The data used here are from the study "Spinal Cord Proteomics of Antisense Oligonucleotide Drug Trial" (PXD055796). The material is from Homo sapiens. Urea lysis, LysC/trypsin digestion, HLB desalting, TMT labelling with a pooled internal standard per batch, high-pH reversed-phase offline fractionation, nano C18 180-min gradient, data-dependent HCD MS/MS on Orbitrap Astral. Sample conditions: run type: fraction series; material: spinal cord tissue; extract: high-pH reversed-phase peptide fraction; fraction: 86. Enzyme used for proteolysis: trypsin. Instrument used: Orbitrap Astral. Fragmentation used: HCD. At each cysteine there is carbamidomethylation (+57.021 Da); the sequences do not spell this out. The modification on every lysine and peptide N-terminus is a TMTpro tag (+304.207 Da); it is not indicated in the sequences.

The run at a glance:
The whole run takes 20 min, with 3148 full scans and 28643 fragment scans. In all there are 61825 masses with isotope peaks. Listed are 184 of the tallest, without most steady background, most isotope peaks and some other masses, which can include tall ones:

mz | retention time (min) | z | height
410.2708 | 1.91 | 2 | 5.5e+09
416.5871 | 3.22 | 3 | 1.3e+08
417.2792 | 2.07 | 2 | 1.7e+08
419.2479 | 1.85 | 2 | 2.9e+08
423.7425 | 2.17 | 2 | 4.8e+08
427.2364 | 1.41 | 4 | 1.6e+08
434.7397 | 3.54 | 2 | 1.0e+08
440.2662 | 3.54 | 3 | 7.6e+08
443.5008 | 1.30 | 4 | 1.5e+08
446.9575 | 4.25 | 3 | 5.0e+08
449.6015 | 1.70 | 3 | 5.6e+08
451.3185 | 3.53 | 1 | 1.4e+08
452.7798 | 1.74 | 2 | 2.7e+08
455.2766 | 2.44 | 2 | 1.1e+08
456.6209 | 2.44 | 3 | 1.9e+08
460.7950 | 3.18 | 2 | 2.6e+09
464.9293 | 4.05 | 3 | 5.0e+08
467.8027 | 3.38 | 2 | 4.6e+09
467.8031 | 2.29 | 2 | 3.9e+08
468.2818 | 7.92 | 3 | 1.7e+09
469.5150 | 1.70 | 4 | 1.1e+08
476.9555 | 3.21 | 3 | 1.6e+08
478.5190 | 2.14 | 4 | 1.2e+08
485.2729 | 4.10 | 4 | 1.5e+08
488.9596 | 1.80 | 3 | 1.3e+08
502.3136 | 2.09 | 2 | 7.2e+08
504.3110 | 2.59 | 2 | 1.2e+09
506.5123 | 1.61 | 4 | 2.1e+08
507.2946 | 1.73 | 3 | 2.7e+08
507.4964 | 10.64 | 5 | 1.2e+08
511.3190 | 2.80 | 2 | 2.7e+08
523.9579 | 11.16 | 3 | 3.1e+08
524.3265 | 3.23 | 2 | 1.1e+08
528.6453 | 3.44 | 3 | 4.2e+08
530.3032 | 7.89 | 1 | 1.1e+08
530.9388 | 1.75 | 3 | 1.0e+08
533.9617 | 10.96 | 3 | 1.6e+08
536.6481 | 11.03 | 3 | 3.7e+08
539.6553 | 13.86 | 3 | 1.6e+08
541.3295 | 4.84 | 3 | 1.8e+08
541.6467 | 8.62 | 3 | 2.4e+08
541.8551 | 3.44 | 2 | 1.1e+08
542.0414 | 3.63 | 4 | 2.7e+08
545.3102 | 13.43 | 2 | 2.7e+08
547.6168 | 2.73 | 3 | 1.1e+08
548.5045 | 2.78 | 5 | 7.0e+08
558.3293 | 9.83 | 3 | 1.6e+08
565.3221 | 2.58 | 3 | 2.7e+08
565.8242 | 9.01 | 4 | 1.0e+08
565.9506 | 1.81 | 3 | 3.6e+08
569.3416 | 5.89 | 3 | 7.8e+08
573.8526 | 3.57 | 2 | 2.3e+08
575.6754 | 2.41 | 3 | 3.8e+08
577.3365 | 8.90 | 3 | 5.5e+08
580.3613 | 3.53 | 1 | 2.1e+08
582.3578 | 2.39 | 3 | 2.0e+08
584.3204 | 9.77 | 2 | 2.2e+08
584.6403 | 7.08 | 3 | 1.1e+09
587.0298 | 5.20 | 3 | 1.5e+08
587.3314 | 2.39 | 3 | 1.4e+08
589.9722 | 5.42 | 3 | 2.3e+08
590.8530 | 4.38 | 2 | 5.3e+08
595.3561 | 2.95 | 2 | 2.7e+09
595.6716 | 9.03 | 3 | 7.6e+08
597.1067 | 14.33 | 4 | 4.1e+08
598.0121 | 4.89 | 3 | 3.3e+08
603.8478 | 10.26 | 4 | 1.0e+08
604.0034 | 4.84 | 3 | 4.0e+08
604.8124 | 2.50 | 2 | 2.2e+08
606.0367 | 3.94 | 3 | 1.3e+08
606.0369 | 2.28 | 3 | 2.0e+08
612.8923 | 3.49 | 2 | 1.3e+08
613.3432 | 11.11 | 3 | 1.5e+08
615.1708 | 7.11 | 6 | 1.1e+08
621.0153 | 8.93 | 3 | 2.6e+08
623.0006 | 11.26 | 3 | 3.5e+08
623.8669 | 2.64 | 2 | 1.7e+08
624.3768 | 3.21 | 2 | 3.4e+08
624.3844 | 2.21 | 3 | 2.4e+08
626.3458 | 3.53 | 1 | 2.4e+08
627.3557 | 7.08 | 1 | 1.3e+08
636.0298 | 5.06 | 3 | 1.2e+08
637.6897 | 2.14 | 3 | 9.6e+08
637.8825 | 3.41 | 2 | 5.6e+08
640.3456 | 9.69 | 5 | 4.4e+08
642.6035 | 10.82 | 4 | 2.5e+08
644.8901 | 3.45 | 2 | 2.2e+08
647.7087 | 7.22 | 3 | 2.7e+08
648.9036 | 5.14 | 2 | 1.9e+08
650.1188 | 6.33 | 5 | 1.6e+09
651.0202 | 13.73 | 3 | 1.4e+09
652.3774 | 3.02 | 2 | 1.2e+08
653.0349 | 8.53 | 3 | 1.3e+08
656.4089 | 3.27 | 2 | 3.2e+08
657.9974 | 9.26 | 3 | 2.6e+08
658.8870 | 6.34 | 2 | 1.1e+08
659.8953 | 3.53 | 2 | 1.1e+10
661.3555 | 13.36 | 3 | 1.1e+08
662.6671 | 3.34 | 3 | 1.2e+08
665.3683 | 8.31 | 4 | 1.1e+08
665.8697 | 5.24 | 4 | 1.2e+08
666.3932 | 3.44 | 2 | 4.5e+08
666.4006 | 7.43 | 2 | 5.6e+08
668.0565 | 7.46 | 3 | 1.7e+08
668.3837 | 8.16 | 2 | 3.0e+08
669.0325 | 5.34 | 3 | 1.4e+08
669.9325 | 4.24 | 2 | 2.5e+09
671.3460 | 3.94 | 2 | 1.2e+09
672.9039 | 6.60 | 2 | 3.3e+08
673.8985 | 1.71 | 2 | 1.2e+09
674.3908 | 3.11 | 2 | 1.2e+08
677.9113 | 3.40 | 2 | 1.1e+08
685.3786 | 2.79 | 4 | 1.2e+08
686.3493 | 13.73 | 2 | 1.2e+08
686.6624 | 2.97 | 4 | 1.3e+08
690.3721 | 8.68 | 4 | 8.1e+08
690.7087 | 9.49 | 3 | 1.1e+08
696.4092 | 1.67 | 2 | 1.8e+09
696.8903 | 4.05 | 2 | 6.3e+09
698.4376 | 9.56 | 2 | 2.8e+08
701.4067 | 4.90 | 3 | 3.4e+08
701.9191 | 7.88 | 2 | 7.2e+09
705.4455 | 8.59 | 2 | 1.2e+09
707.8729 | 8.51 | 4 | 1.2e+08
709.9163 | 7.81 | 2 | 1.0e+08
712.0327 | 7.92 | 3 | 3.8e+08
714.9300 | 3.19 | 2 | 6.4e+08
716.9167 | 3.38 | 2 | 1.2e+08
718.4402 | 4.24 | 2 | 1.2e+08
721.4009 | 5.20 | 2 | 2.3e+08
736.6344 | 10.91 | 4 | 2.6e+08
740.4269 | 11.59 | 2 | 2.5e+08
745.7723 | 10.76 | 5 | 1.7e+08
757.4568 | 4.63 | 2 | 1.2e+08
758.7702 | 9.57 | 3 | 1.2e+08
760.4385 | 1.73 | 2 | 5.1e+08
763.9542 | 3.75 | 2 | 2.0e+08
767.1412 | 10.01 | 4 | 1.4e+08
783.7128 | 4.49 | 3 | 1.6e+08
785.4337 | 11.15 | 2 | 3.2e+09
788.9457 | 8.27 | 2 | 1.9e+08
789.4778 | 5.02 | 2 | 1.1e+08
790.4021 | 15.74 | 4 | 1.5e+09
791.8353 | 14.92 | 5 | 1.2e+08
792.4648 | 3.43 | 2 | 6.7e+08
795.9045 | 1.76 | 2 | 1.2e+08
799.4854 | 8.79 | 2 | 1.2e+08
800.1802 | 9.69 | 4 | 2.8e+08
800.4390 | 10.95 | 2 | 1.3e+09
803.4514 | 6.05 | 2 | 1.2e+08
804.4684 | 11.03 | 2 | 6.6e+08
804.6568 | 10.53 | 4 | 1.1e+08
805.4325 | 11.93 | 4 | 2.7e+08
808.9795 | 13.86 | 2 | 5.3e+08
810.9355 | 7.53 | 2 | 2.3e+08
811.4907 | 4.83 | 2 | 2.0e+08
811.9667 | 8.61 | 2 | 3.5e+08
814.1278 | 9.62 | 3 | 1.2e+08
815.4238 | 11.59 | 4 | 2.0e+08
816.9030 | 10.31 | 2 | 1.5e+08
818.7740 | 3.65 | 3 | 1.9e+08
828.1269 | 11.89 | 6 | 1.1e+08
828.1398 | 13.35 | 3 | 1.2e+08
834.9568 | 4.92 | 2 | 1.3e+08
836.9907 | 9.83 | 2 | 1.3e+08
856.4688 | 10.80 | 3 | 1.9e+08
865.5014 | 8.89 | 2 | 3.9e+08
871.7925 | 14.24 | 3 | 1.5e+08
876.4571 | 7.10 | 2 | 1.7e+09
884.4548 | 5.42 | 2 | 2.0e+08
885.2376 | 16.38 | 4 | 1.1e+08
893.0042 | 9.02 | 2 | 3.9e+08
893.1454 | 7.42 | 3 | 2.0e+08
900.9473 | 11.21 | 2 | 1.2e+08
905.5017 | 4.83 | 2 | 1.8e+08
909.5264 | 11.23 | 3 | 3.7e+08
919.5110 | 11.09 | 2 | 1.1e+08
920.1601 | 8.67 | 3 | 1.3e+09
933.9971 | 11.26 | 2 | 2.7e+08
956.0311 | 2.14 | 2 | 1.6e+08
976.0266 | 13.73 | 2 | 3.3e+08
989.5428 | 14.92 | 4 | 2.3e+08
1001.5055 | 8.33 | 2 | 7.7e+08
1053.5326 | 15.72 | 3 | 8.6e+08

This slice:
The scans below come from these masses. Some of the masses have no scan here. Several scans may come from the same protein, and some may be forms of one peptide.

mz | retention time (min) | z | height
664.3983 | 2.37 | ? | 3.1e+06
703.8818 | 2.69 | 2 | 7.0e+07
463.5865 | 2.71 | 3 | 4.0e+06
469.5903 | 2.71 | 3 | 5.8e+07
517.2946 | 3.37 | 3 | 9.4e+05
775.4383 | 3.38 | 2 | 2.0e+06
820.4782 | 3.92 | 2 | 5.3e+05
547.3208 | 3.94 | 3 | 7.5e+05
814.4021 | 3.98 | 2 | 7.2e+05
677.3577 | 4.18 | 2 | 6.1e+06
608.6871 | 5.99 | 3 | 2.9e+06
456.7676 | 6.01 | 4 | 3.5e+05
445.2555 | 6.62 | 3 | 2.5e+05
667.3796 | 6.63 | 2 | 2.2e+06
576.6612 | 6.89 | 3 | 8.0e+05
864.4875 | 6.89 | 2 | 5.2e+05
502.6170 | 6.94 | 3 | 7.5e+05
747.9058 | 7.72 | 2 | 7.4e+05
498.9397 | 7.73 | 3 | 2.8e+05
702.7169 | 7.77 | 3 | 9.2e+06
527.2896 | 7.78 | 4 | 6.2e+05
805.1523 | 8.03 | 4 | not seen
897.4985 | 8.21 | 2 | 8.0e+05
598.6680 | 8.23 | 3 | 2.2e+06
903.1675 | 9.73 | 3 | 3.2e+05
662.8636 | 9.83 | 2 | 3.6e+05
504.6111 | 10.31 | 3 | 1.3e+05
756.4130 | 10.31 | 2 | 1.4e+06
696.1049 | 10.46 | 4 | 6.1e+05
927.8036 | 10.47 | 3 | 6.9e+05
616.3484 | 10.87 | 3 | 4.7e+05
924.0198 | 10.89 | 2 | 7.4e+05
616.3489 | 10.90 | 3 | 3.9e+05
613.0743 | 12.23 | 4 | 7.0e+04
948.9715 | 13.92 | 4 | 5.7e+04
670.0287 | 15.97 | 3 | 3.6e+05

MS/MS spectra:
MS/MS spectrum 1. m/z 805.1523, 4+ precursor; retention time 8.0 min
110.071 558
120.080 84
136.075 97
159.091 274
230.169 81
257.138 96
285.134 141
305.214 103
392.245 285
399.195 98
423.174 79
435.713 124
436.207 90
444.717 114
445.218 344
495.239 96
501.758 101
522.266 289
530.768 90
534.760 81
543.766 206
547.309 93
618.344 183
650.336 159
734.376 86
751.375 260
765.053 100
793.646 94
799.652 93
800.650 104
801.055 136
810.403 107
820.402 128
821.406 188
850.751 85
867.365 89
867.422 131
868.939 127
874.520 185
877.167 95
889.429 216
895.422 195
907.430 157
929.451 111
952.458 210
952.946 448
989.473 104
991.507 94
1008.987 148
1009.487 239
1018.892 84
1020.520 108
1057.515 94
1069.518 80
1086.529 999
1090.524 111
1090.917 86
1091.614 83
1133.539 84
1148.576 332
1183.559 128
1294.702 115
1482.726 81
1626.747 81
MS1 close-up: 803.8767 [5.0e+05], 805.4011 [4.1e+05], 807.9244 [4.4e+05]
ID: SPESDSIQWFHNGNLIPTHTQPSYR via the M+2 peak, probability 98%
From: Low affinity immunoglobulin gamma Fc region receptor II-c (FCGR2C, P31995) (or a close relative)
Peak assignments: {"110.07": "immonium H", "120.08": "immonium F", "136.08": "immonium Y", "159.09": "immonium W", "257.14": "int. FH-CO", "285.13": "int. FH", "305.21": "whole tag", "392.25": "b(1)+", "399.20": "int. NGNL", "423.17": "int. HNGN", "435.71": "y(7)-H2O++", "436.21": "y(7)-NH3++", "444.72": "y(7)++", "445.22": "y(7)++ M+1", "495.24": "y(8)++", "522.27": "y(4)+", "534.76": "y(9)-H2O++", "543.77": "y(9)++", "618.34": "b(3)+", "650.34": "y(5)+", "751.38": "y(6)+", "820.40": "b(5)+", "821.41": "b(5)+ M+1", "889.43": "b(6)-H2O+", "895.42": "b(13)++", "907.43": "b(6)+", "952.46": "b(14)++", "989.47": "y(8)+", "1008.99": "b(15)++", "1009.49": "b(15)++ M+1", "1020.52": "b(7)+", "1069.52": "y(9)-NH3+", "1086.53": "y(9)+", "1148.58": "b(8)+", "1294.70": "y(11)-H2O+"}

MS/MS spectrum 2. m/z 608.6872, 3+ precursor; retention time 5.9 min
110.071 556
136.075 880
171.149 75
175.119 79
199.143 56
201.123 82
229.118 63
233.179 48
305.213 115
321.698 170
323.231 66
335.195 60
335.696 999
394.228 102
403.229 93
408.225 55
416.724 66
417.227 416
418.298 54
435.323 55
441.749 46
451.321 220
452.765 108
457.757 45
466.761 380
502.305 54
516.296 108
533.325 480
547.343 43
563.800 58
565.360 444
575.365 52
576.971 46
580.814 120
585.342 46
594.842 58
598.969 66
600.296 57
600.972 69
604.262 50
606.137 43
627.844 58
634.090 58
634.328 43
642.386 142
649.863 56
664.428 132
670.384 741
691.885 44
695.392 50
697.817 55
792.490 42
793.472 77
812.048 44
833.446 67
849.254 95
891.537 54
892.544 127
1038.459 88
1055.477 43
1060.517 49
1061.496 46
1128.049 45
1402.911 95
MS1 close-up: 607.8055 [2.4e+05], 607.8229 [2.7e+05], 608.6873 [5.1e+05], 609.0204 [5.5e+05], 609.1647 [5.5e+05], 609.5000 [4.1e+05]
ID: IDHYVVEVNK, probability 99%
From: Rabenosyn-5 (RBSN, Q9H1K0)
Peak assignments: {"110.07": "immonium H", "136.08": "immonium Y", "171.15": "int. VV-CO", "199.14": "int. VV", "201.12": "int. VE-CO", "229.12": "int. VE", "305.21": "whole tag", "335.70": "b(3)++", "408.23": "b(4)-H2O++", "417.23": "b(4)++", "418.30": "b(1)+", "451.32": "y(1)+", "457.76": "b(5)-H2O++", "466.76": "b(5)++", "516.30": "b(6)++", "533.33": "b(2)+", "565.36": "y(2)+", "580.81": "b(7)++", "642.39": "a(3)+", "664.43": "y(3)+", "670.38": "b(3)+", "793.47": "y(4)+", "833.45": "b(4)+", "892.54": "y(5)+"}

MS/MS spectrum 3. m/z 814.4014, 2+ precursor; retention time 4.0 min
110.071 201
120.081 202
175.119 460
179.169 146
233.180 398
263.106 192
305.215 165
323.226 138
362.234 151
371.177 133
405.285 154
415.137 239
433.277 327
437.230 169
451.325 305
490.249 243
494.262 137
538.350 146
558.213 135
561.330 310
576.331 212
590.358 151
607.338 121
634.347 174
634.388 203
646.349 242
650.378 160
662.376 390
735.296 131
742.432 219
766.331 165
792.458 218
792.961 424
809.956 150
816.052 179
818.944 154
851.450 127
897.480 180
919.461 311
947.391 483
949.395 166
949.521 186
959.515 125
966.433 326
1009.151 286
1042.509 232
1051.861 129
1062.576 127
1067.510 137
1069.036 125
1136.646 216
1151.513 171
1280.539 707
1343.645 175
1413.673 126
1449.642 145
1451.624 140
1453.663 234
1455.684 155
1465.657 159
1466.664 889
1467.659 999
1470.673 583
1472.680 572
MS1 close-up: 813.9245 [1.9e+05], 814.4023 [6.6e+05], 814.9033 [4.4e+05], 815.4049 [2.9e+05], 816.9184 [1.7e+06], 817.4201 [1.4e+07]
ID: QQTPCLFCNR, probability 95%
From: Protein arginine N-methyltransferase 3 (PRMT3, O60678)
Peak assignments: {"120.08": "immonium F", "175.12": "y(1)+", "305.22": "whole tag", "433.28": "b(1)+", "561.33": "b(2)+", "634.39": "a(3)+", "662.38": "b(3)+", "919.46": "b(5)+", "949.40": "y(7)-NH3+", "966.43": "y(7)+"}

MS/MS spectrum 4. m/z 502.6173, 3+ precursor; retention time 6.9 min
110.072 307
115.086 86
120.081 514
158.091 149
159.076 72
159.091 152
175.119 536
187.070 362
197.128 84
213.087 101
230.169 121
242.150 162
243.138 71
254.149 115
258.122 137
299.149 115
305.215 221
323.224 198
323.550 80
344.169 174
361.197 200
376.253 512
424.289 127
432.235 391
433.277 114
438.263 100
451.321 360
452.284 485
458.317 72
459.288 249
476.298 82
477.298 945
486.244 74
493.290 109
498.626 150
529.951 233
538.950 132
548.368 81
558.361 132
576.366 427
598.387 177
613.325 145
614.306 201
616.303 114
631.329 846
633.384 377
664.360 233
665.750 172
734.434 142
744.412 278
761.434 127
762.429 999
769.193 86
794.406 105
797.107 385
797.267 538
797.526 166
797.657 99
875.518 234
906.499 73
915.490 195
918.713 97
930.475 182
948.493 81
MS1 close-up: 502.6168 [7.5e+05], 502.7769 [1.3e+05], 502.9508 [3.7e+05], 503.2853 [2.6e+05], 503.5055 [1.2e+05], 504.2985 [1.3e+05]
ID: ATVGELQAAWR, probability 99%
From: Versican core protein (VCAN, P13611)
Peak assignments: {"158.09": "y(1)-NH3+", "159.08": "int. GE-CO", "159.09": "immonium W", "175.12": "y(1)+", "187.07": "int. GE", "242.15": "int. LQ", "258.12": "int. AW", "305.22": "whole tag", "344.17": "y(2)-NH3+", "361.20": "y(2)+", "376.25": "b(1)+", "432.24": "y(3)+", "459.29": "b(2)-H2O+", "477.30": "b(2)+", "486.24": "y(4)-NH3+", "548.37": "a(3)+", "558.36": "b(3)-H2O+", "576.37": "b(3)+", "614.31": "y(5)-NH3+", "631.33": "y(5)+", "633.38": "b(4)+", "734.43": "a(5)+", "744.41": "y(6)+", "762.43": "b(5)+", "875.52": "b(6)+", "930.48": "y(8)+"}

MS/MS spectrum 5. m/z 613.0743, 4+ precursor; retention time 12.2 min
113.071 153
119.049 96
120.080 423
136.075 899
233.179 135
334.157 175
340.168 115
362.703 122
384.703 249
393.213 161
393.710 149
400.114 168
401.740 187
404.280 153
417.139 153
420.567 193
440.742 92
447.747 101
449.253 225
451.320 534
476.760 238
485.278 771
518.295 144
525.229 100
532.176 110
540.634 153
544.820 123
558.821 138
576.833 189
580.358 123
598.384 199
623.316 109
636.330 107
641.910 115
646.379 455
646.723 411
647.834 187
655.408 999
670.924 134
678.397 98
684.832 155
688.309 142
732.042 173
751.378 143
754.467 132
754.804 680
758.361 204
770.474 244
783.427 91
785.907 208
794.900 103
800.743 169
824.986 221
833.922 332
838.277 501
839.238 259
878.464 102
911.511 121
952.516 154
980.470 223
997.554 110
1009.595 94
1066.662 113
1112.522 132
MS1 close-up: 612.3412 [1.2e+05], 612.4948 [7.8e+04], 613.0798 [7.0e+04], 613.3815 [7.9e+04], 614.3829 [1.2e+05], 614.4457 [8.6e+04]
ID: HADR(+0.98)IAFWDDVYGFK, probability 35%
From: Protein arginine N-methyltransferase 3 (PRMT3, O60678), if the peptide is right
Peak assignments: {"120.08": "immonium F", "136.08": "immonium Y", "384.70": "b(4)-NH3++", "393.21": "b(4)++", "417.14": "int. WDD", "451.32": "y(1)+", "476.76": "b(6)-NH3++", "485.28": "b(6)++", "558.82": "b(7)++", "598.38": "y(2)+", "655.41": "y(3)+", "758.36": "b(10)-NH3++", "952.52": "b(6)-NH3+"}

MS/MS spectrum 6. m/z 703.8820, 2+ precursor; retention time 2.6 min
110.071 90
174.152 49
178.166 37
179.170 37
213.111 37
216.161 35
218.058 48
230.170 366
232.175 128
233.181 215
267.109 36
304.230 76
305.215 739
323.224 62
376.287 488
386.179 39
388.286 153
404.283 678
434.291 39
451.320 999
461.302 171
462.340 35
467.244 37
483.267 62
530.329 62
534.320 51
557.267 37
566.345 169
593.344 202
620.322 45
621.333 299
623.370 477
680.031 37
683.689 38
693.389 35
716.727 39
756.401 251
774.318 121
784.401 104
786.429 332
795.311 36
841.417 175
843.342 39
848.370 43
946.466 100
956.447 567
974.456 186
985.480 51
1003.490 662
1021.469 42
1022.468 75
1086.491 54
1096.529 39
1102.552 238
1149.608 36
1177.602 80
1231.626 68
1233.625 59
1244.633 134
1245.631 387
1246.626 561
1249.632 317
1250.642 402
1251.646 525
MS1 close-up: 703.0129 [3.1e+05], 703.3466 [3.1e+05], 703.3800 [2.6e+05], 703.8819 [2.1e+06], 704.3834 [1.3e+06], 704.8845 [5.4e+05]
ID: VGCYGDK, probability 99%
From: Versican core protein (VCAN, P13611)
Peak assignments: {"218.06": "int. GC", "305.22": "whole tag", "376.29": "a(1)+", "404.28": "b(1)+", "434.29": "y(1)-NH3+", "451.32": "y(1)+", "461.30": "b(2)+", "566.35": "y(2)+", "593.34": "a(3)+", "621.33": "b(3)+", "623.37": "y(3)+", "756.40": "a(4)+", "784.40": "b(4)+", "786.43": "y(4)+", "841.42": "b(5)+", "946.47": "y(5)+", "956.45": "b(6)+", "985.48": "y(6)-H2O+", "1003.49": "y(6)+"}

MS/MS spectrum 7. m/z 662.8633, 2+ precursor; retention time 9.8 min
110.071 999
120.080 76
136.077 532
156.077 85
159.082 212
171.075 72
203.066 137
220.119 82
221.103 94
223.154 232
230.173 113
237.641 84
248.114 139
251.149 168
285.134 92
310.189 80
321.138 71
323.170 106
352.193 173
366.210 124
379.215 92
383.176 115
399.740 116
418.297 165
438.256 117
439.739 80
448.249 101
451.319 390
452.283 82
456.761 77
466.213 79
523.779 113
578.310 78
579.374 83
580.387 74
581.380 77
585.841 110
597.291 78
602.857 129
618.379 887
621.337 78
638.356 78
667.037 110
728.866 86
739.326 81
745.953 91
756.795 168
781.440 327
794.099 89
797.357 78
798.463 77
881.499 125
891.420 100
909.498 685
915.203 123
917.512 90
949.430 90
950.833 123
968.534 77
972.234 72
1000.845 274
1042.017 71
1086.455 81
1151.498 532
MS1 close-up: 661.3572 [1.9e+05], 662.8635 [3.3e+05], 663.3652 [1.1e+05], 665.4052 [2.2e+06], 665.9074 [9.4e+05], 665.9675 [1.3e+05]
ID: LEAYQHLF, probability 85%
From: Ras GTPase-activating-like protein IQGAP1 (IQGAP1, P46940) (or a close relative)
Peak assignments: {"110.07": "immonium H", "120.08": "immonium F", "136.08": "immonium Y", "418.30": "b(1)+", "523.78": "b(6)++", "618.38": "b(3)+", "781.44": "b(4)+", "881.50": "a(5)+", "909.50": "b(5)+"}

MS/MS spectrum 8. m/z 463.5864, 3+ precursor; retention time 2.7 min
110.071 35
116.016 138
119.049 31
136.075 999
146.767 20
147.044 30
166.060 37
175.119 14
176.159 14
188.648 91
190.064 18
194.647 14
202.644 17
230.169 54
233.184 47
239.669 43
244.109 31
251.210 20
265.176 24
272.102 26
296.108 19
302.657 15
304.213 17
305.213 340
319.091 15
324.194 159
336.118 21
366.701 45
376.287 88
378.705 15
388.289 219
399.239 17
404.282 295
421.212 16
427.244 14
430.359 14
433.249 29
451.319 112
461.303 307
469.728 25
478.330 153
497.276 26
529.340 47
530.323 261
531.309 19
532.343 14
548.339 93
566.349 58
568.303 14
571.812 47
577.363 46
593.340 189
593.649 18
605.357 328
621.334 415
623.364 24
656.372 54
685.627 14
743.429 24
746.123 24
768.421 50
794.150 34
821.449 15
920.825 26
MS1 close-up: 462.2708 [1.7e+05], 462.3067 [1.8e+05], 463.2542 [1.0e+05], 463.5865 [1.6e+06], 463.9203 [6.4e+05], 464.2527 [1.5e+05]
ID: unknown

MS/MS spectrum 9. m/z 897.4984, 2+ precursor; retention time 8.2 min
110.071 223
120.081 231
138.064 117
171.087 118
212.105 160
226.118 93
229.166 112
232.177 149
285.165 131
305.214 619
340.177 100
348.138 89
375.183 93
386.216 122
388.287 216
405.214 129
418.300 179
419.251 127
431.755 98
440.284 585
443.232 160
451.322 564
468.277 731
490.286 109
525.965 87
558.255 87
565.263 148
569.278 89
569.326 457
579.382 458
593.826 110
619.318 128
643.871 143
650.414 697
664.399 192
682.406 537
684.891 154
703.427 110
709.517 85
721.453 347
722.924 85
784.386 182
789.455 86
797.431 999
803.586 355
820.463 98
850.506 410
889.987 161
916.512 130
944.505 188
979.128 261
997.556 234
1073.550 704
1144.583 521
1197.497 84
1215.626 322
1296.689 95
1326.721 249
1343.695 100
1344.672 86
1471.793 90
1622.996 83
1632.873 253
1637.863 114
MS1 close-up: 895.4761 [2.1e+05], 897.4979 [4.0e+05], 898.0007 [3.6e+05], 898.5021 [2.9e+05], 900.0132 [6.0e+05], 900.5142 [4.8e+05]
ID: YTLN(+0.98)FEAAQK, probability 99%
From: Versican core protein (VCAN, P13611)
Peak assignments: {"120.08": "immonium F", "305.21": "whole tag", "440.28": "a(1)+", "451.32": "y(1)+", "468.28": "b(1)+", "490.29": "y(6)-H2O++", "569.33": "b(2)+", "579.38": "y(2)+", "650.41": "y(3)+", "664.40": "b(3)-H2O+", "682.41": "b(3)+", "721.45": "y(4)+", "797.43": "b(4)+", "850.51": "y(5)+", "916.51": "a(5)+", "944.51": "b(5)+", "997.56": "y(6)+", "1073.55": "b(6)+", "1144.58": "b(7)+", "1215.63": "b(8)+", "1326.72": "y(9)+", "1343.70": "b(9)+"}

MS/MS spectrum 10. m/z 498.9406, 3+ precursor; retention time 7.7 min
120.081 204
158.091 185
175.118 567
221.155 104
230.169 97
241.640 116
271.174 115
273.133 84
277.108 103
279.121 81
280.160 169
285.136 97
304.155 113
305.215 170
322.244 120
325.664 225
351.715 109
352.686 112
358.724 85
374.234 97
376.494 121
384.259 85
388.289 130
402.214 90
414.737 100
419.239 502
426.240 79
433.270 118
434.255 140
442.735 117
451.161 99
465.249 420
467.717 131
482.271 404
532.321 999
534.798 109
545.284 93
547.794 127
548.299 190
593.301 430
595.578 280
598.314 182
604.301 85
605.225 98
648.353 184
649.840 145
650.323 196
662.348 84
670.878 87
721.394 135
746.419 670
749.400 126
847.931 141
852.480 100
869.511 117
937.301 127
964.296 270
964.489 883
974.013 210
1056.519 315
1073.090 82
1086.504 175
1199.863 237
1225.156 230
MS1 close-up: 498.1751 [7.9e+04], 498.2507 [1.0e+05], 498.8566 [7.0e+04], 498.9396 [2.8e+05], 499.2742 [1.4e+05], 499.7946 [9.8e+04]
ID: CQGVVDIPFR, probability 99%
From: Exonuclease 3'-5' domain-containing protein 2 (EXD2, Q9NVH0)
Peak assignments: {"120.08": "immonium F", "158.09": "y(1)-NH3+", "175.12": "y(1)+", "305.22": "whole tag", "402.21": "y(3)-NH3+", "414.74": "y(7)-NH3++", "419.24": "y(3)+", "465.25": "b(1)+", "532.32": "y(4)+", "593.30": "b(2)+", "650.32": "b(3)+", "721.39": "a(4)+", "746.42": "y(6)+", "749.40": "b(4)+"}

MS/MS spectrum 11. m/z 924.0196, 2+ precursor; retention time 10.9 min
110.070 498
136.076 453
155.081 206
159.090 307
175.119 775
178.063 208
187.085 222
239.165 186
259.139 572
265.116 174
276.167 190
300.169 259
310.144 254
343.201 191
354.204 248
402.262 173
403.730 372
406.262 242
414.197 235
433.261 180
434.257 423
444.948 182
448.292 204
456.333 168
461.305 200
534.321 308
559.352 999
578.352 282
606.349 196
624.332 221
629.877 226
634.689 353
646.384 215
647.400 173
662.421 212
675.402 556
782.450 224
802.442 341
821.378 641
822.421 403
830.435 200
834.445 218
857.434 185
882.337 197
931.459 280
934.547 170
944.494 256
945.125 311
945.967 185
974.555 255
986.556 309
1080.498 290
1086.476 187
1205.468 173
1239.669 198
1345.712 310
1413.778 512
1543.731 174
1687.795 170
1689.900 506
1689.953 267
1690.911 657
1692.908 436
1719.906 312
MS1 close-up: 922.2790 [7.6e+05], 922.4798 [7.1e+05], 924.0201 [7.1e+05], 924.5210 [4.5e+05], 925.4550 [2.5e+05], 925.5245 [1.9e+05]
ID: EQLWLANEGLITR, probability 99%
From: Ras GTPase-activating-like protein IQGAP1 (IQGAP1, P46940)
Peak assignments: {"159.09": "immonium W", "175.12": "y(1)+", "259.14": "y(2)-NH3+", "276.17": "y(2)+", "406.26": "a(1)+", "414.20": "int. NEGL", "434.26": "b(1)+", "534.32": "a(2)+", "559.35": "y(5)+", "647.40": "a(3)+", "675.40": "b(3)+", "802.44": "y(7)+", "974.56": "b(5)+", "986.56": "y(9)+", "1345.71": "b(9)+", "1413.78": "y(12)+"}

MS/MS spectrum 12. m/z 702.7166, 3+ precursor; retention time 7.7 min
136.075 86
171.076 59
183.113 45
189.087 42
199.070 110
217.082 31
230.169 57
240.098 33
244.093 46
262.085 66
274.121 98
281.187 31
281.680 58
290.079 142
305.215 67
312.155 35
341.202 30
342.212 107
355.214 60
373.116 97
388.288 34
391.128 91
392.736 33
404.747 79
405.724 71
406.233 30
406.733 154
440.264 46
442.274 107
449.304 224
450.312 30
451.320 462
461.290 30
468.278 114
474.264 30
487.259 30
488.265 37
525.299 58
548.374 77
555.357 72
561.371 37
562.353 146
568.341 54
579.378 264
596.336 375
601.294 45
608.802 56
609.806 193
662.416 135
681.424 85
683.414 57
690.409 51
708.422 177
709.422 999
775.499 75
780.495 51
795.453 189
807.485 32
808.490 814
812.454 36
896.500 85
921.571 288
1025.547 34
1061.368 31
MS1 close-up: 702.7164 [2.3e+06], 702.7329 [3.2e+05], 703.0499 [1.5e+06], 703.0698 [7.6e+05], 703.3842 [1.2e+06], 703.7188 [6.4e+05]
ID: YGALVICETSEQK, probability 99%
From: Elongation factor Ts, mitochondrial (TSFM, P43897)
Peak assignments: {"136.08": "immonium Y", "171.08": "int. TS-H2O", "189.09": "int. TS", "199.07": "int. SE-H2O", "217.08": "int. SE", "262.09": "int. CE-CO", "274.12": "int. IC", "281.68": "y(2)-NH3++", "290.08": "int. CE", "305.22": "whole tag", "373.12": "int. CET-H2O", "391.13": "int. CET", "451.32": "y(1)+", "468.28": "b(1)+", "525.30": "b(2)+", "561.37": "y(2)-H2O+", "562.35": "y(2)-NH3+", "568.34": "a(3)+", "579.38": "y(2)+", "596.34": "b(3)+", "681.42": "a(4)+", "690.41": "y(3)-H2O+", "708.42": "y(3)+", "709.42": "b(4)+", "780.50": "a(5)+", "795.45": "y(4)+", "808.49": "b(5)+", "896.50": "y(5)+", "921.57": "b(6)+", "1025.55": "y(6)+"}

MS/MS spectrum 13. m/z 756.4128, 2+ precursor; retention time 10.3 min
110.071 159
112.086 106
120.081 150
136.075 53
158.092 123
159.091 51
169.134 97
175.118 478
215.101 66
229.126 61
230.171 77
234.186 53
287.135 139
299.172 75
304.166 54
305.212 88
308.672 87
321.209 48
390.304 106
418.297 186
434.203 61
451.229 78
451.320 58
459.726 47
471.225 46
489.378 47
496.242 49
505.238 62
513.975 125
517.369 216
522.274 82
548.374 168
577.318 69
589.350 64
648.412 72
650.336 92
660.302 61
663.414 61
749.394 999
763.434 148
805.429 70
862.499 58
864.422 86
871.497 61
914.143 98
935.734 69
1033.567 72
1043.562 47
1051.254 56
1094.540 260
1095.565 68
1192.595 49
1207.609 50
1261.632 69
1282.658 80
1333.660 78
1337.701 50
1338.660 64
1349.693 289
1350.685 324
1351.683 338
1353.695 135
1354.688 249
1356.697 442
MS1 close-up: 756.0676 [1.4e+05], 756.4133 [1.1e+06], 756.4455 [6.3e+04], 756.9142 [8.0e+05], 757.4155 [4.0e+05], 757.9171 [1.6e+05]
ID: LVMDVQAFER, probability 99%
From: cAMP-dependent protein kinase type II-alpha regulatory subunit (PRKAR2A, P13861)
Peak assignments: {"112.09": "immonium R-NH3", "120.08": "immonium F", "158.09": "y(1)-NH3+", "175.12": "y(1)+", "215.10": "int. DV", "287.14": "y(2)-NH3+", "299.17": "int. VQA", "304.17": "y(2)+", "305.21": "whole tag", "390.30": "a(1)+", "418.30": "b(1)+", "434.20": "y(3)-NH3+", "451.23": "y(3)+", "489.38": "a(2)+", "505.24": "y(4)-NH3+", "517.37": "b(2)+", "522.27": "y(4)+", "648.41": "b(3)+", "650.34": "y(5)+", "749.39": "y(6)+", "763.43": "b(4)+", "862.50": "b(5)+", "864.42": "y(7)+", "1094.54": "y(9)+", "1337.70": "b(9)+"}

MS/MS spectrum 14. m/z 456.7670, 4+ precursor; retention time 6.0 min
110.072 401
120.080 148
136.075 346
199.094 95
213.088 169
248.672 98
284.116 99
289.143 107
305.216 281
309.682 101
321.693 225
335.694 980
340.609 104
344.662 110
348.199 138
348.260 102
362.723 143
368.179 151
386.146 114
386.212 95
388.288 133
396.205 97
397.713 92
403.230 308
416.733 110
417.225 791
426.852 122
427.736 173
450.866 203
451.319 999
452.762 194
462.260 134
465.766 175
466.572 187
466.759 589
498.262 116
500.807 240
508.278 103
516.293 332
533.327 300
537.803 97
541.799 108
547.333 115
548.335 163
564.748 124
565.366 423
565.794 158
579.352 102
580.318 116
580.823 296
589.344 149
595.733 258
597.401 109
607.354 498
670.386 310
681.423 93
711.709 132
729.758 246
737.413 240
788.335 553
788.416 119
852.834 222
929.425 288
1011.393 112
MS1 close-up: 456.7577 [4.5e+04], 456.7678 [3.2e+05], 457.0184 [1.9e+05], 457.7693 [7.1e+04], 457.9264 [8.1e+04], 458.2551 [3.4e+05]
Same neutral mass as scan 2, in a different charge state and at about the same time. Shared peaks include scan 2's b(3)+, b(3)++, b(4)++, b(5)++, b(6)++, b(7)++, y(1)+ and y(2)+.
ID: IDHYVVEVNK, probability 99%
From: Rabenosyn-5 (RBSN, Q9H1K0)
Peak assignments: {"110.07": "immonium H", "136.08": "immonium Y", "305.22": "whole tag", "335.69": "b(3)++", "417.23": "b(4)++", "451.32": "y(1)+", "466.76": "b(5)++", "516.29": "b(6)++", "533.33": "b(2)+", "548.34": "y(2)-NH3+", "565.37": "y(2)+", "580.82": "b(7)++", "670.39": "b(3)+"}

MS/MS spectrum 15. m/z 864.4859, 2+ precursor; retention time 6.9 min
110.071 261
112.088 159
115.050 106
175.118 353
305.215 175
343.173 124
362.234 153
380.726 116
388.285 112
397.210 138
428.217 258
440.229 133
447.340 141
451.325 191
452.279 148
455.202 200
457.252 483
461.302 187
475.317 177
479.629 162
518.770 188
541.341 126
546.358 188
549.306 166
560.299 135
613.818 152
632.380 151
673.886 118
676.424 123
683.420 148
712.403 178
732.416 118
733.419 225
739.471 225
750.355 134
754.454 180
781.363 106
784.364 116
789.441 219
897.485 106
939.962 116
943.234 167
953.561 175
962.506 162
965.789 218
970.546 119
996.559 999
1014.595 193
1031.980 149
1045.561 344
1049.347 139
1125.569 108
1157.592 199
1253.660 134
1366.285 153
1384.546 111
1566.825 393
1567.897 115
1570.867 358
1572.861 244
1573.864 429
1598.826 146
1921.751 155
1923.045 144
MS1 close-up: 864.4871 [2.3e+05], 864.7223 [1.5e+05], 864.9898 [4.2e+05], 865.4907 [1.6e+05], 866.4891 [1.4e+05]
ID: GIAADGANALLPANR, probability 99%
From: RNA polymerase II-associated protein 3 (RPAP3, Q9H6T3)
Peak assignments: {"112.09": "immonium R-NH3", "175.12": "y(1)+", "305.22": "whole tag", "343.17": "y(3)-NH3+", "362.23": "b(1)+", "440.23": "y(4)-NH3+", "457.25": "y(4)+", "475.32": "b(2)+", "546.36": "b(3)+", "683.42": "y(6)+", "732.42": "b(5)+", "754.45": "y(7)+", "789.44": "b(6)+", "996.56": "y(10)+", "1045.56": "b(9)+", "1253.66": "y(13)+"}

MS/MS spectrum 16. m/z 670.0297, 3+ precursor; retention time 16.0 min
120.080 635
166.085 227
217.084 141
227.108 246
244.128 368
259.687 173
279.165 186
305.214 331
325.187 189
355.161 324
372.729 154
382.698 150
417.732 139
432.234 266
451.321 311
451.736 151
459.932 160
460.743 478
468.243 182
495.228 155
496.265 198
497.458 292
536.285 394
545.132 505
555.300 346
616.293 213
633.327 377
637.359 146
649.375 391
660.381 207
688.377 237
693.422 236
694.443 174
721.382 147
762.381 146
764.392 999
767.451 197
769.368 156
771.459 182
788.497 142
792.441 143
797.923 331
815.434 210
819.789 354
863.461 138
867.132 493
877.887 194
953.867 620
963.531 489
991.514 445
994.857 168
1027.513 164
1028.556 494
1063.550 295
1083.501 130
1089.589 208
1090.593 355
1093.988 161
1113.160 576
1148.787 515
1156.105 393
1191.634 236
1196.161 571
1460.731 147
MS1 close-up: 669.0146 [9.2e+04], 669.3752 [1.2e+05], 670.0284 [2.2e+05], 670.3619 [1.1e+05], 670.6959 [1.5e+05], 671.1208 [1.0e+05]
ID: ACLDVGAVIATPEQLF, probability 99%
From: Versican core protein (VCAN, P13611)
Peak assignments: {"120.08": "immonium F", "166.09": "y(1)+", "279.17": "y(2)+", "305.21": "whole tag", "355.16": "int. PEQ", "468.24": "int. PEQL", "536.29": "b(2)+", "616.29": "y(5)-NH3+", "633.33": "y(5)+", "649.38": "b(3)+", "764.39": "b(4)+", "863.46": "b(5)+", "963.53": "a(7)+", "991.51": "b(7)+", "1090.59": "b(8)+"}

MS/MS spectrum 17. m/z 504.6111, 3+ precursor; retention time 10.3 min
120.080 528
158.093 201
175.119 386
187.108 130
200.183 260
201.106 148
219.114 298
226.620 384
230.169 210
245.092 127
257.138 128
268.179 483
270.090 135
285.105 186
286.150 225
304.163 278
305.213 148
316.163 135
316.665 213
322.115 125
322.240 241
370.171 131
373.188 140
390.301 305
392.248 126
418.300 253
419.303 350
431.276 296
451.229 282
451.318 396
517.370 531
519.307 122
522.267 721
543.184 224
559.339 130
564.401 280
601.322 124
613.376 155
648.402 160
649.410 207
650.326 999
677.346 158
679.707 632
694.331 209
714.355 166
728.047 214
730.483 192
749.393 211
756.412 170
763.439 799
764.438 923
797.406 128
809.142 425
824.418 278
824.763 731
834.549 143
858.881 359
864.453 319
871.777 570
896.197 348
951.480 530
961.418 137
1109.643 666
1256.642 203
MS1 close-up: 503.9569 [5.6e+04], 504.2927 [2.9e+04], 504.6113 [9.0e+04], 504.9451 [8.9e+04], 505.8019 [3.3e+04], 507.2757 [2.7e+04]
Same neutral mass as scan 13, in a different charge state and at about the same time. Recurring here: that scan's b(3)+, b(4)+, y(1)+, y(2)+, y(3)+, y(4)+, y(5)+ and y(6)+.
ID: LVMDVQAFER, probability 99%
From: cAMP-dependent protein kinase type II-alpha regulatory subunit (PRKAR2A, P13861)
Peak assignments: {"120.08": "immonium F", "158.09": "y(1)-NH3+", "175.12": "y(1)+", "286.15": "y(2)-H2O+", "304.16": "y(2)+", "305.21": "whole tag", "316.67": "y(5)-H2O++", "390.30": "a(1)+", "418.30": "b(1)+", "451.23": "y(3)+", "517.37": "b(2)+", "522.27": "y(4)+", "648.40": "b(3)+", "650.33": "y(5)+", "749.39": "y(6)+", "756.41": "precursor++", "763.44": "b(4)+"}

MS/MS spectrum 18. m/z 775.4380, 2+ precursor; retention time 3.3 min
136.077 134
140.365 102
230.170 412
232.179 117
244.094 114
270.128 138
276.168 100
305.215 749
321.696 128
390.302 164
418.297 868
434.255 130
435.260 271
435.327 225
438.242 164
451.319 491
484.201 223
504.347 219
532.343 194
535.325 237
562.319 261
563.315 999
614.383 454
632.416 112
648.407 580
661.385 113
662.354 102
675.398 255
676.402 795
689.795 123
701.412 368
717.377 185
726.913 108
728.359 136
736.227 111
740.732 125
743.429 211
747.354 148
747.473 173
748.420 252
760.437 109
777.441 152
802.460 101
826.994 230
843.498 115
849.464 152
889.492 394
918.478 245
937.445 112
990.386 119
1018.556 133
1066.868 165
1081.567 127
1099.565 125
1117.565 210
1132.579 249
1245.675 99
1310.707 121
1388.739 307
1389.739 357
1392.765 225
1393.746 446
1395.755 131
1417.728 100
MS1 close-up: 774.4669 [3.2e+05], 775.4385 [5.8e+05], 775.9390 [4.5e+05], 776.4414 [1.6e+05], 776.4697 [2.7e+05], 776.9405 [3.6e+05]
ID: LNESTSYK, probability 99%
From: Fibronectin type-III domain-containing protein 3A (FNDC3A, Q9Y2H6)
Peak assignments: {"136.08": "immonium Y", "305.22": "whole tag", "390.30": "a(1)+", "418.30": "b(1)+", "451.32": "y(1)+", "504.35": "a(2)+", "532.34": "b(2)+", "614.38": "y(2)+", "661.39": "b(3)+", "701.41": "y(3)+", "748.42": "b(4)+", "802.46": "y(4)+", "849.46": "b(5)+", "889.49": "y(5)+", "918.48": "b(6)-H2O+", "1081.57": "b(7)-H2O+", "1099.57": "b(7)+", "1132.58": "y(7)+"}

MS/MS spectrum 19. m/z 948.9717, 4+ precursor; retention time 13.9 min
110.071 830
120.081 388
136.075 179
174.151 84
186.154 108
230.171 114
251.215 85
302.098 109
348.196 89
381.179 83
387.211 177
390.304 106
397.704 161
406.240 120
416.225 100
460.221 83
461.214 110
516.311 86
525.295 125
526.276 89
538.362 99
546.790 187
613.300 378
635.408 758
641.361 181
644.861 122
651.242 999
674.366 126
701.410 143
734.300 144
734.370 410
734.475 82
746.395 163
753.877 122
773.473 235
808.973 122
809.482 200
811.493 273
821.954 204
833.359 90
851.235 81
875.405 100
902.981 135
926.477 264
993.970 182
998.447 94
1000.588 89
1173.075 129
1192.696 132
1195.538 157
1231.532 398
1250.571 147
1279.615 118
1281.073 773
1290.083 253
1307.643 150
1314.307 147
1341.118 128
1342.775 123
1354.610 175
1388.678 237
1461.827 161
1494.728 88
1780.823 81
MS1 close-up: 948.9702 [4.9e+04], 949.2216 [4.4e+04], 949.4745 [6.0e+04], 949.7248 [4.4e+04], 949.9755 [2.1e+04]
ID: SPQETYDVYCYVDHLDGDVFHLTVPSK, probability 90%
From: Versican core protein (VCAN, P13611)
Peak assignments: {"110.07": "immonium H", "120.08": "immonium F", "136.08": "immonium Y", "538.36": "y(2)+", "635.41": "y(3)+", "734.30": "int. PQETYD", "734.48": "y(4)+", "746.40": "b(4)+", "1231.53": "b(18)++", "1281.07": "b(19)++", "1354.61": "b(20)++"}

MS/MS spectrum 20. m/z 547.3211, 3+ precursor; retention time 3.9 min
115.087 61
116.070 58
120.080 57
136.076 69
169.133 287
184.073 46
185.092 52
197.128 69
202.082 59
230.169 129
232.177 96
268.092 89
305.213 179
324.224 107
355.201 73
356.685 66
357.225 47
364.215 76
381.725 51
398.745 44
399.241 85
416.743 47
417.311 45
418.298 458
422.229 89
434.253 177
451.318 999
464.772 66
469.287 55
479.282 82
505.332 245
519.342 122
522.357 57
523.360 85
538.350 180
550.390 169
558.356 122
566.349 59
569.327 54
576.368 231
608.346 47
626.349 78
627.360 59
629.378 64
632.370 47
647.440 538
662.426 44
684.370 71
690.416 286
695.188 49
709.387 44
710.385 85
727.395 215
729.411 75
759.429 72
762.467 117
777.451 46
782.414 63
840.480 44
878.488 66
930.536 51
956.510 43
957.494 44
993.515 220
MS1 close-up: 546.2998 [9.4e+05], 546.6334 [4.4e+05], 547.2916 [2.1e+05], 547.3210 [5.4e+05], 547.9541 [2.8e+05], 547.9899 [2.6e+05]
ID: ISANSTDPVK, probability 99%
From: Low affinity immunoglobulin gamma Fc region receptor II-c (FCGR2C, P31995) (or a close relative)
Peak assignments: {"169.13": "int. PV-CO", "184.07": "int. NS-H2O", "197.13": "int. PV", "202.08": "int. NS", "305.21": "whole tag", "324.22": "y(3)++", "418.30": "b(1)+", "451.32": "y(1)+", "505.33": "b(2)+", "550.39": "y(2)+", "558.36": "b(3)-H2O+", "576.37": "b(3)+", "647.44": "y(3)+", "690.42": "b(4)+", "759.43": "b(5)-H2O+", "762.47": "y(4)+", "777.45": "b(5)+", "878.49": "b(6)+", "993.52": "b(7)+"}

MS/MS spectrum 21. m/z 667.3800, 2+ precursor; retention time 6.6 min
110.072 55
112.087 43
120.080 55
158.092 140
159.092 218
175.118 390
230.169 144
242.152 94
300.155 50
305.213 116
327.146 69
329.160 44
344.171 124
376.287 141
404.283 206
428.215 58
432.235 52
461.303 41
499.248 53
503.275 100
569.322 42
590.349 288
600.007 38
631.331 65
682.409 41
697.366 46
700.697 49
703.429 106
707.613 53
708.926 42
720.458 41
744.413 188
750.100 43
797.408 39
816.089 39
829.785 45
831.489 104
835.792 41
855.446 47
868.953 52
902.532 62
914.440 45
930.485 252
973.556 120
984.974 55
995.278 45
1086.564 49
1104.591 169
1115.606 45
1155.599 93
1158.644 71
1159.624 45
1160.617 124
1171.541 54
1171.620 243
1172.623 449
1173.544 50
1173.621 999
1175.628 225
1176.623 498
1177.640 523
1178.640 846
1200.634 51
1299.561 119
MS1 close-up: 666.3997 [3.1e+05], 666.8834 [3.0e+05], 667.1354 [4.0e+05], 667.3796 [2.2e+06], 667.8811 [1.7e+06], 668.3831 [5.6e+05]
Compared with scan 4, the neutral mass is about 172.08 Da lighter. Recurring here: scan 4's y(1)+, y(3)+, y(5)+, y(6)+ and y(8)+. Shifted by that mass: that scan's b(3)+ to 404.28 (b(1)+ here), b(4)+ to 461.30 (b(2)+ here), b(5)+ to 590.35 (b(3)+ here), b(6)+ to 703.43 (b(4)+ here).
ID: VGELQAAWR, probability 99%
From: Versican core protein (VCAN, P13611)
Peak assignments: {"112.09": "immonium R-NH3", "158.09": "y(1)-NH3+", "159.09": "immonium W", "175.12": "y(1)+", "300.16": "int. GEL", "305.21": "whole tag", "329.16": "int. AAW", "344.17": "y(2)-NH3+", "376.29": "a(1)+", "404.28": "b(1)+", "428.22": "int. GELQ", "432.24": "y(3)+", "461.30": "b(2)+", "503.28": "y(4)+", "590.35": "b(3)+", "631.33": "y(5)+", "703.43": "b(4)+", "744.41": "y(6)+", "831.49": "b(5)+", "855.45": "y(7)-H2O+", "902.53": "b(6)+", "930.49": "y(8)+", "973.56": "b(7)+", "1159.62": "b(8)+"}

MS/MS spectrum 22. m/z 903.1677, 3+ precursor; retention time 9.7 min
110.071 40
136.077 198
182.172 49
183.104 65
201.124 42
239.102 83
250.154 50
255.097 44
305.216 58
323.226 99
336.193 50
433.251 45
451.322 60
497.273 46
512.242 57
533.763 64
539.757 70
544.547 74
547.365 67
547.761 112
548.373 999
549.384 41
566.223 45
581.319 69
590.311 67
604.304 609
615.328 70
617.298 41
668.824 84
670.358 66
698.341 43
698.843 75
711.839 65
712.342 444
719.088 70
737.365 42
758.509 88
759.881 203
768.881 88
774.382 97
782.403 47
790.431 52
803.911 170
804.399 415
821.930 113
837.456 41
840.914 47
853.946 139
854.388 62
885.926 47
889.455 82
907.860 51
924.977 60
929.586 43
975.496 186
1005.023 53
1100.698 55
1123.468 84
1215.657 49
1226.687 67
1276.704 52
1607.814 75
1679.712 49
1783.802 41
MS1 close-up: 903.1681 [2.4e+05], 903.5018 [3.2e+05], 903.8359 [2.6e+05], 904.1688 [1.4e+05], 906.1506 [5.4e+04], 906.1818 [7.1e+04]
ID: RGTDECAIESIAVAATPIPK, probability 99%
From: Dipeptidyl peptidase 1 (CTSC, P53634)
Peak assignments: {"201.12": "int. SI", "305.22": "whole tag", "451.32": "y(1)+", "512.24": "b(6)++", "547.76": "b(7)++", "548.37": "y(2)+", "604.30": "b(8)++", "668.82": "b(9)++", "712.34": "b(10)++", "758.51": "y(4)+", "759.88": "b(11)-H2O++", "768.88": "b(11)++", "804.40": "b(12)++", "853.95": "b(13)++", "889.46": "b(14)++", "924.98": "b(15)++", "975.50": "b(16)++", "1100.70": "y(8)+", "1607.81": "b(12)+"}

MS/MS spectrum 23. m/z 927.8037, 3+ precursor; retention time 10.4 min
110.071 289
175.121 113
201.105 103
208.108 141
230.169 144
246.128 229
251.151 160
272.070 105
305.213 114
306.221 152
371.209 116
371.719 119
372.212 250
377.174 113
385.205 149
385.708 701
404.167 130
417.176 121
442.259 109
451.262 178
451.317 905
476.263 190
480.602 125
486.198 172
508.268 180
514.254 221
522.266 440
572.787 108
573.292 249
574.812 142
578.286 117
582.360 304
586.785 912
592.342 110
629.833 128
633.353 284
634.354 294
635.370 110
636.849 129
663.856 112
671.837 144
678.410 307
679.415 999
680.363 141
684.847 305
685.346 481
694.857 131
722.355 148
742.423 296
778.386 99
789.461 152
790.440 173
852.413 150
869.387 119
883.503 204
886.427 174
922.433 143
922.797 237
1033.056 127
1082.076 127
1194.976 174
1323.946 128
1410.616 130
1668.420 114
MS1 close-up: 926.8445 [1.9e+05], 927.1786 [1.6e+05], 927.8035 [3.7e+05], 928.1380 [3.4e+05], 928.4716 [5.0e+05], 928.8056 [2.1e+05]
ID: VNDHICEITWECLQPMK, probability 99%
From: Fibronectin type-III domain-containing protein 3A (FNDC3A, Q9Y2H6)
Peak assignments: {"110.07": "immonium H", "251.15": "int. HI", "305.21": "whole tag", "385.71": "b(4)++", "417.18": "int. TWE", "442.26": "b(5)++", "451.32": "y(1)+", "522.27": "b(6)++", "578.29": "b(7)-NH3++", "582.36": "y(2)+", "586.79": "b(7)++", "633.35": "b(3)+", "679.42": "y(3)+", "684.85": "b(9)-H2O++", "685.35": "b(9)-NH3++", "778.39": "b(10)-NH3++", "789.46": "y(4)-H2O+", "790.44": "y(4)-NH3+", "883.50": "b(5)+", "922.43": "b(12)-H2O++"}

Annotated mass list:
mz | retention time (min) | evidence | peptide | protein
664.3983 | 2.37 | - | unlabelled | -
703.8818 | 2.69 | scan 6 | VGCYGDK | VCAN
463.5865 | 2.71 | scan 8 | unlabelled | -
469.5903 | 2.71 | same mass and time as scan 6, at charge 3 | VGCYGDK | VCAN
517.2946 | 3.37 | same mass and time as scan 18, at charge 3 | LNESTSYK | FNDC3A
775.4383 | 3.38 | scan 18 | LNESTSYK | FNDC3A
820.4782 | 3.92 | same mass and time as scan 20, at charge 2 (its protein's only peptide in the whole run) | ISANSTDPVK | FCGR2C (or a close relative) (rests on one peptide)
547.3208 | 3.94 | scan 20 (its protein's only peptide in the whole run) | ISANSTDPVK | FCGR2C (or a close relative) (rests on one peptide)
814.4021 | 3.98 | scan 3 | QQTPCLFCNR | PRMT3
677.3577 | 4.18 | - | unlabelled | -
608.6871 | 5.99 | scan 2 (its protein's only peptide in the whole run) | IDHYVVEVNK | RBSN (rests on one peptide)
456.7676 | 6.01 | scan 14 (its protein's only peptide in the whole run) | IDHYVVEVNK | RBSN (rests on one peptide)
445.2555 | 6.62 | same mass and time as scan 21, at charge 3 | VGELQAAWR | VCAN
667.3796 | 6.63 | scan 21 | VGELQAAWR | VCAN
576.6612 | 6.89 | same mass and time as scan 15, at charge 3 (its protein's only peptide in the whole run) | GIAADGANALLPANR | RPAP3 (rests on one peptide)
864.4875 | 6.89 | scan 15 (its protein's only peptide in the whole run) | GIAADGANALLPANR | RPAP3 (rests on one peptide)
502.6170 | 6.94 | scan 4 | ATVGELQAAWR | VCAN
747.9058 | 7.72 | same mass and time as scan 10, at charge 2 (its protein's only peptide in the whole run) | CQGVVDIPFR | EXD2 (rests on one peptide)
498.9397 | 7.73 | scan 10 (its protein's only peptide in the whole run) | CQGVVDIPFR | EXD2 (rests on one peptide)
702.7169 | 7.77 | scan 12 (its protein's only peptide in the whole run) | YGALVICETSEQK | TSFM (rests on one peptide)
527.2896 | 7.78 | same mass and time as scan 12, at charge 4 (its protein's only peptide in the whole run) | YGALVICETSEQK | TSFM (rests on one peptide)
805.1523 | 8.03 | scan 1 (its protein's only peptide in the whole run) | SPESDSIQWFHNGNLIPTHTQPSYR via the M+2 peak | FCGR2C (or a close relative) (rests on one peptide)
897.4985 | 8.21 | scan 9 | YTLN(+0.98)FEAAQK | VCAN
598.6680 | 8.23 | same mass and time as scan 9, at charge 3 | YTLN(+0.98)FEAAQK | VCAN
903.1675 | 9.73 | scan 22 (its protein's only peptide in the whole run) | RGTDECAIESIAVAATPIPK | CTSC (rests on one peptide)
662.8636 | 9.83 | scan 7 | LEAYQHLF | IQGAP1 (or a close relative)
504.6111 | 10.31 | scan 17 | LVMDVQAFER | PRKAR2A
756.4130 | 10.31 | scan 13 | LVMDVQAFER | PRKAR2A
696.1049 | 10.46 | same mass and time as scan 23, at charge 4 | VNDHICEITWECLQPMK | FNDC3A
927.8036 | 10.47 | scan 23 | VNDHICEITWECLQPMK | FNDC3A
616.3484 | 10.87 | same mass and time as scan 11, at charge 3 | EQLWLANEGLITR | IQGAP1
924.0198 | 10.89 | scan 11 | EQLWLANEGLITR | IQGAP1
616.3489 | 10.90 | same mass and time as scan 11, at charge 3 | EQLWLANEGLITR | IQGAP1
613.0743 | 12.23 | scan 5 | HADR(+0.98)IAFWDDVYGFK (only a guess) | PRMT3, if the peptide is right
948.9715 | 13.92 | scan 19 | SPQETYDVYCYVDHLDGDVFHLTVPSK | VCAN
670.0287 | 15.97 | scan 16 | ACLDVGAVIATPEQLF | VCAN

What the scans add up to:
- Scans 1 and 20: 2 peptides of Low affinity immunoglobulin gamma Fc region receptor II-c (FCGR2C, P31995). These scans cover residues 76-100 and 252-261 of its 323 residues. Each could also come from a close relative.
- Scans 4, 6, 9, 16, 19 and 21: 6 peptides of Versican core protein (VCAN, P13611). These scans cover residues 161-186, 215-221, 234-260 and 278-288 of its 3396 residues.
- Scans 7 and 11: 2 peptides of Ras GTPase-activating-like protein IQGAP1 (IQGAP1, P46940). These scans cover residues 739-751 and 969-976 of its 1657 residues. 1 of the peptides could also come from a close relative.
- Scans 18 and 23: 2 peptides of Fibronectin type-III domain-containing protein 3A (FNDC3A, Q9Y2H6). These scans cover residues 1013-1020 and 1058-1074 of its 1198 residues.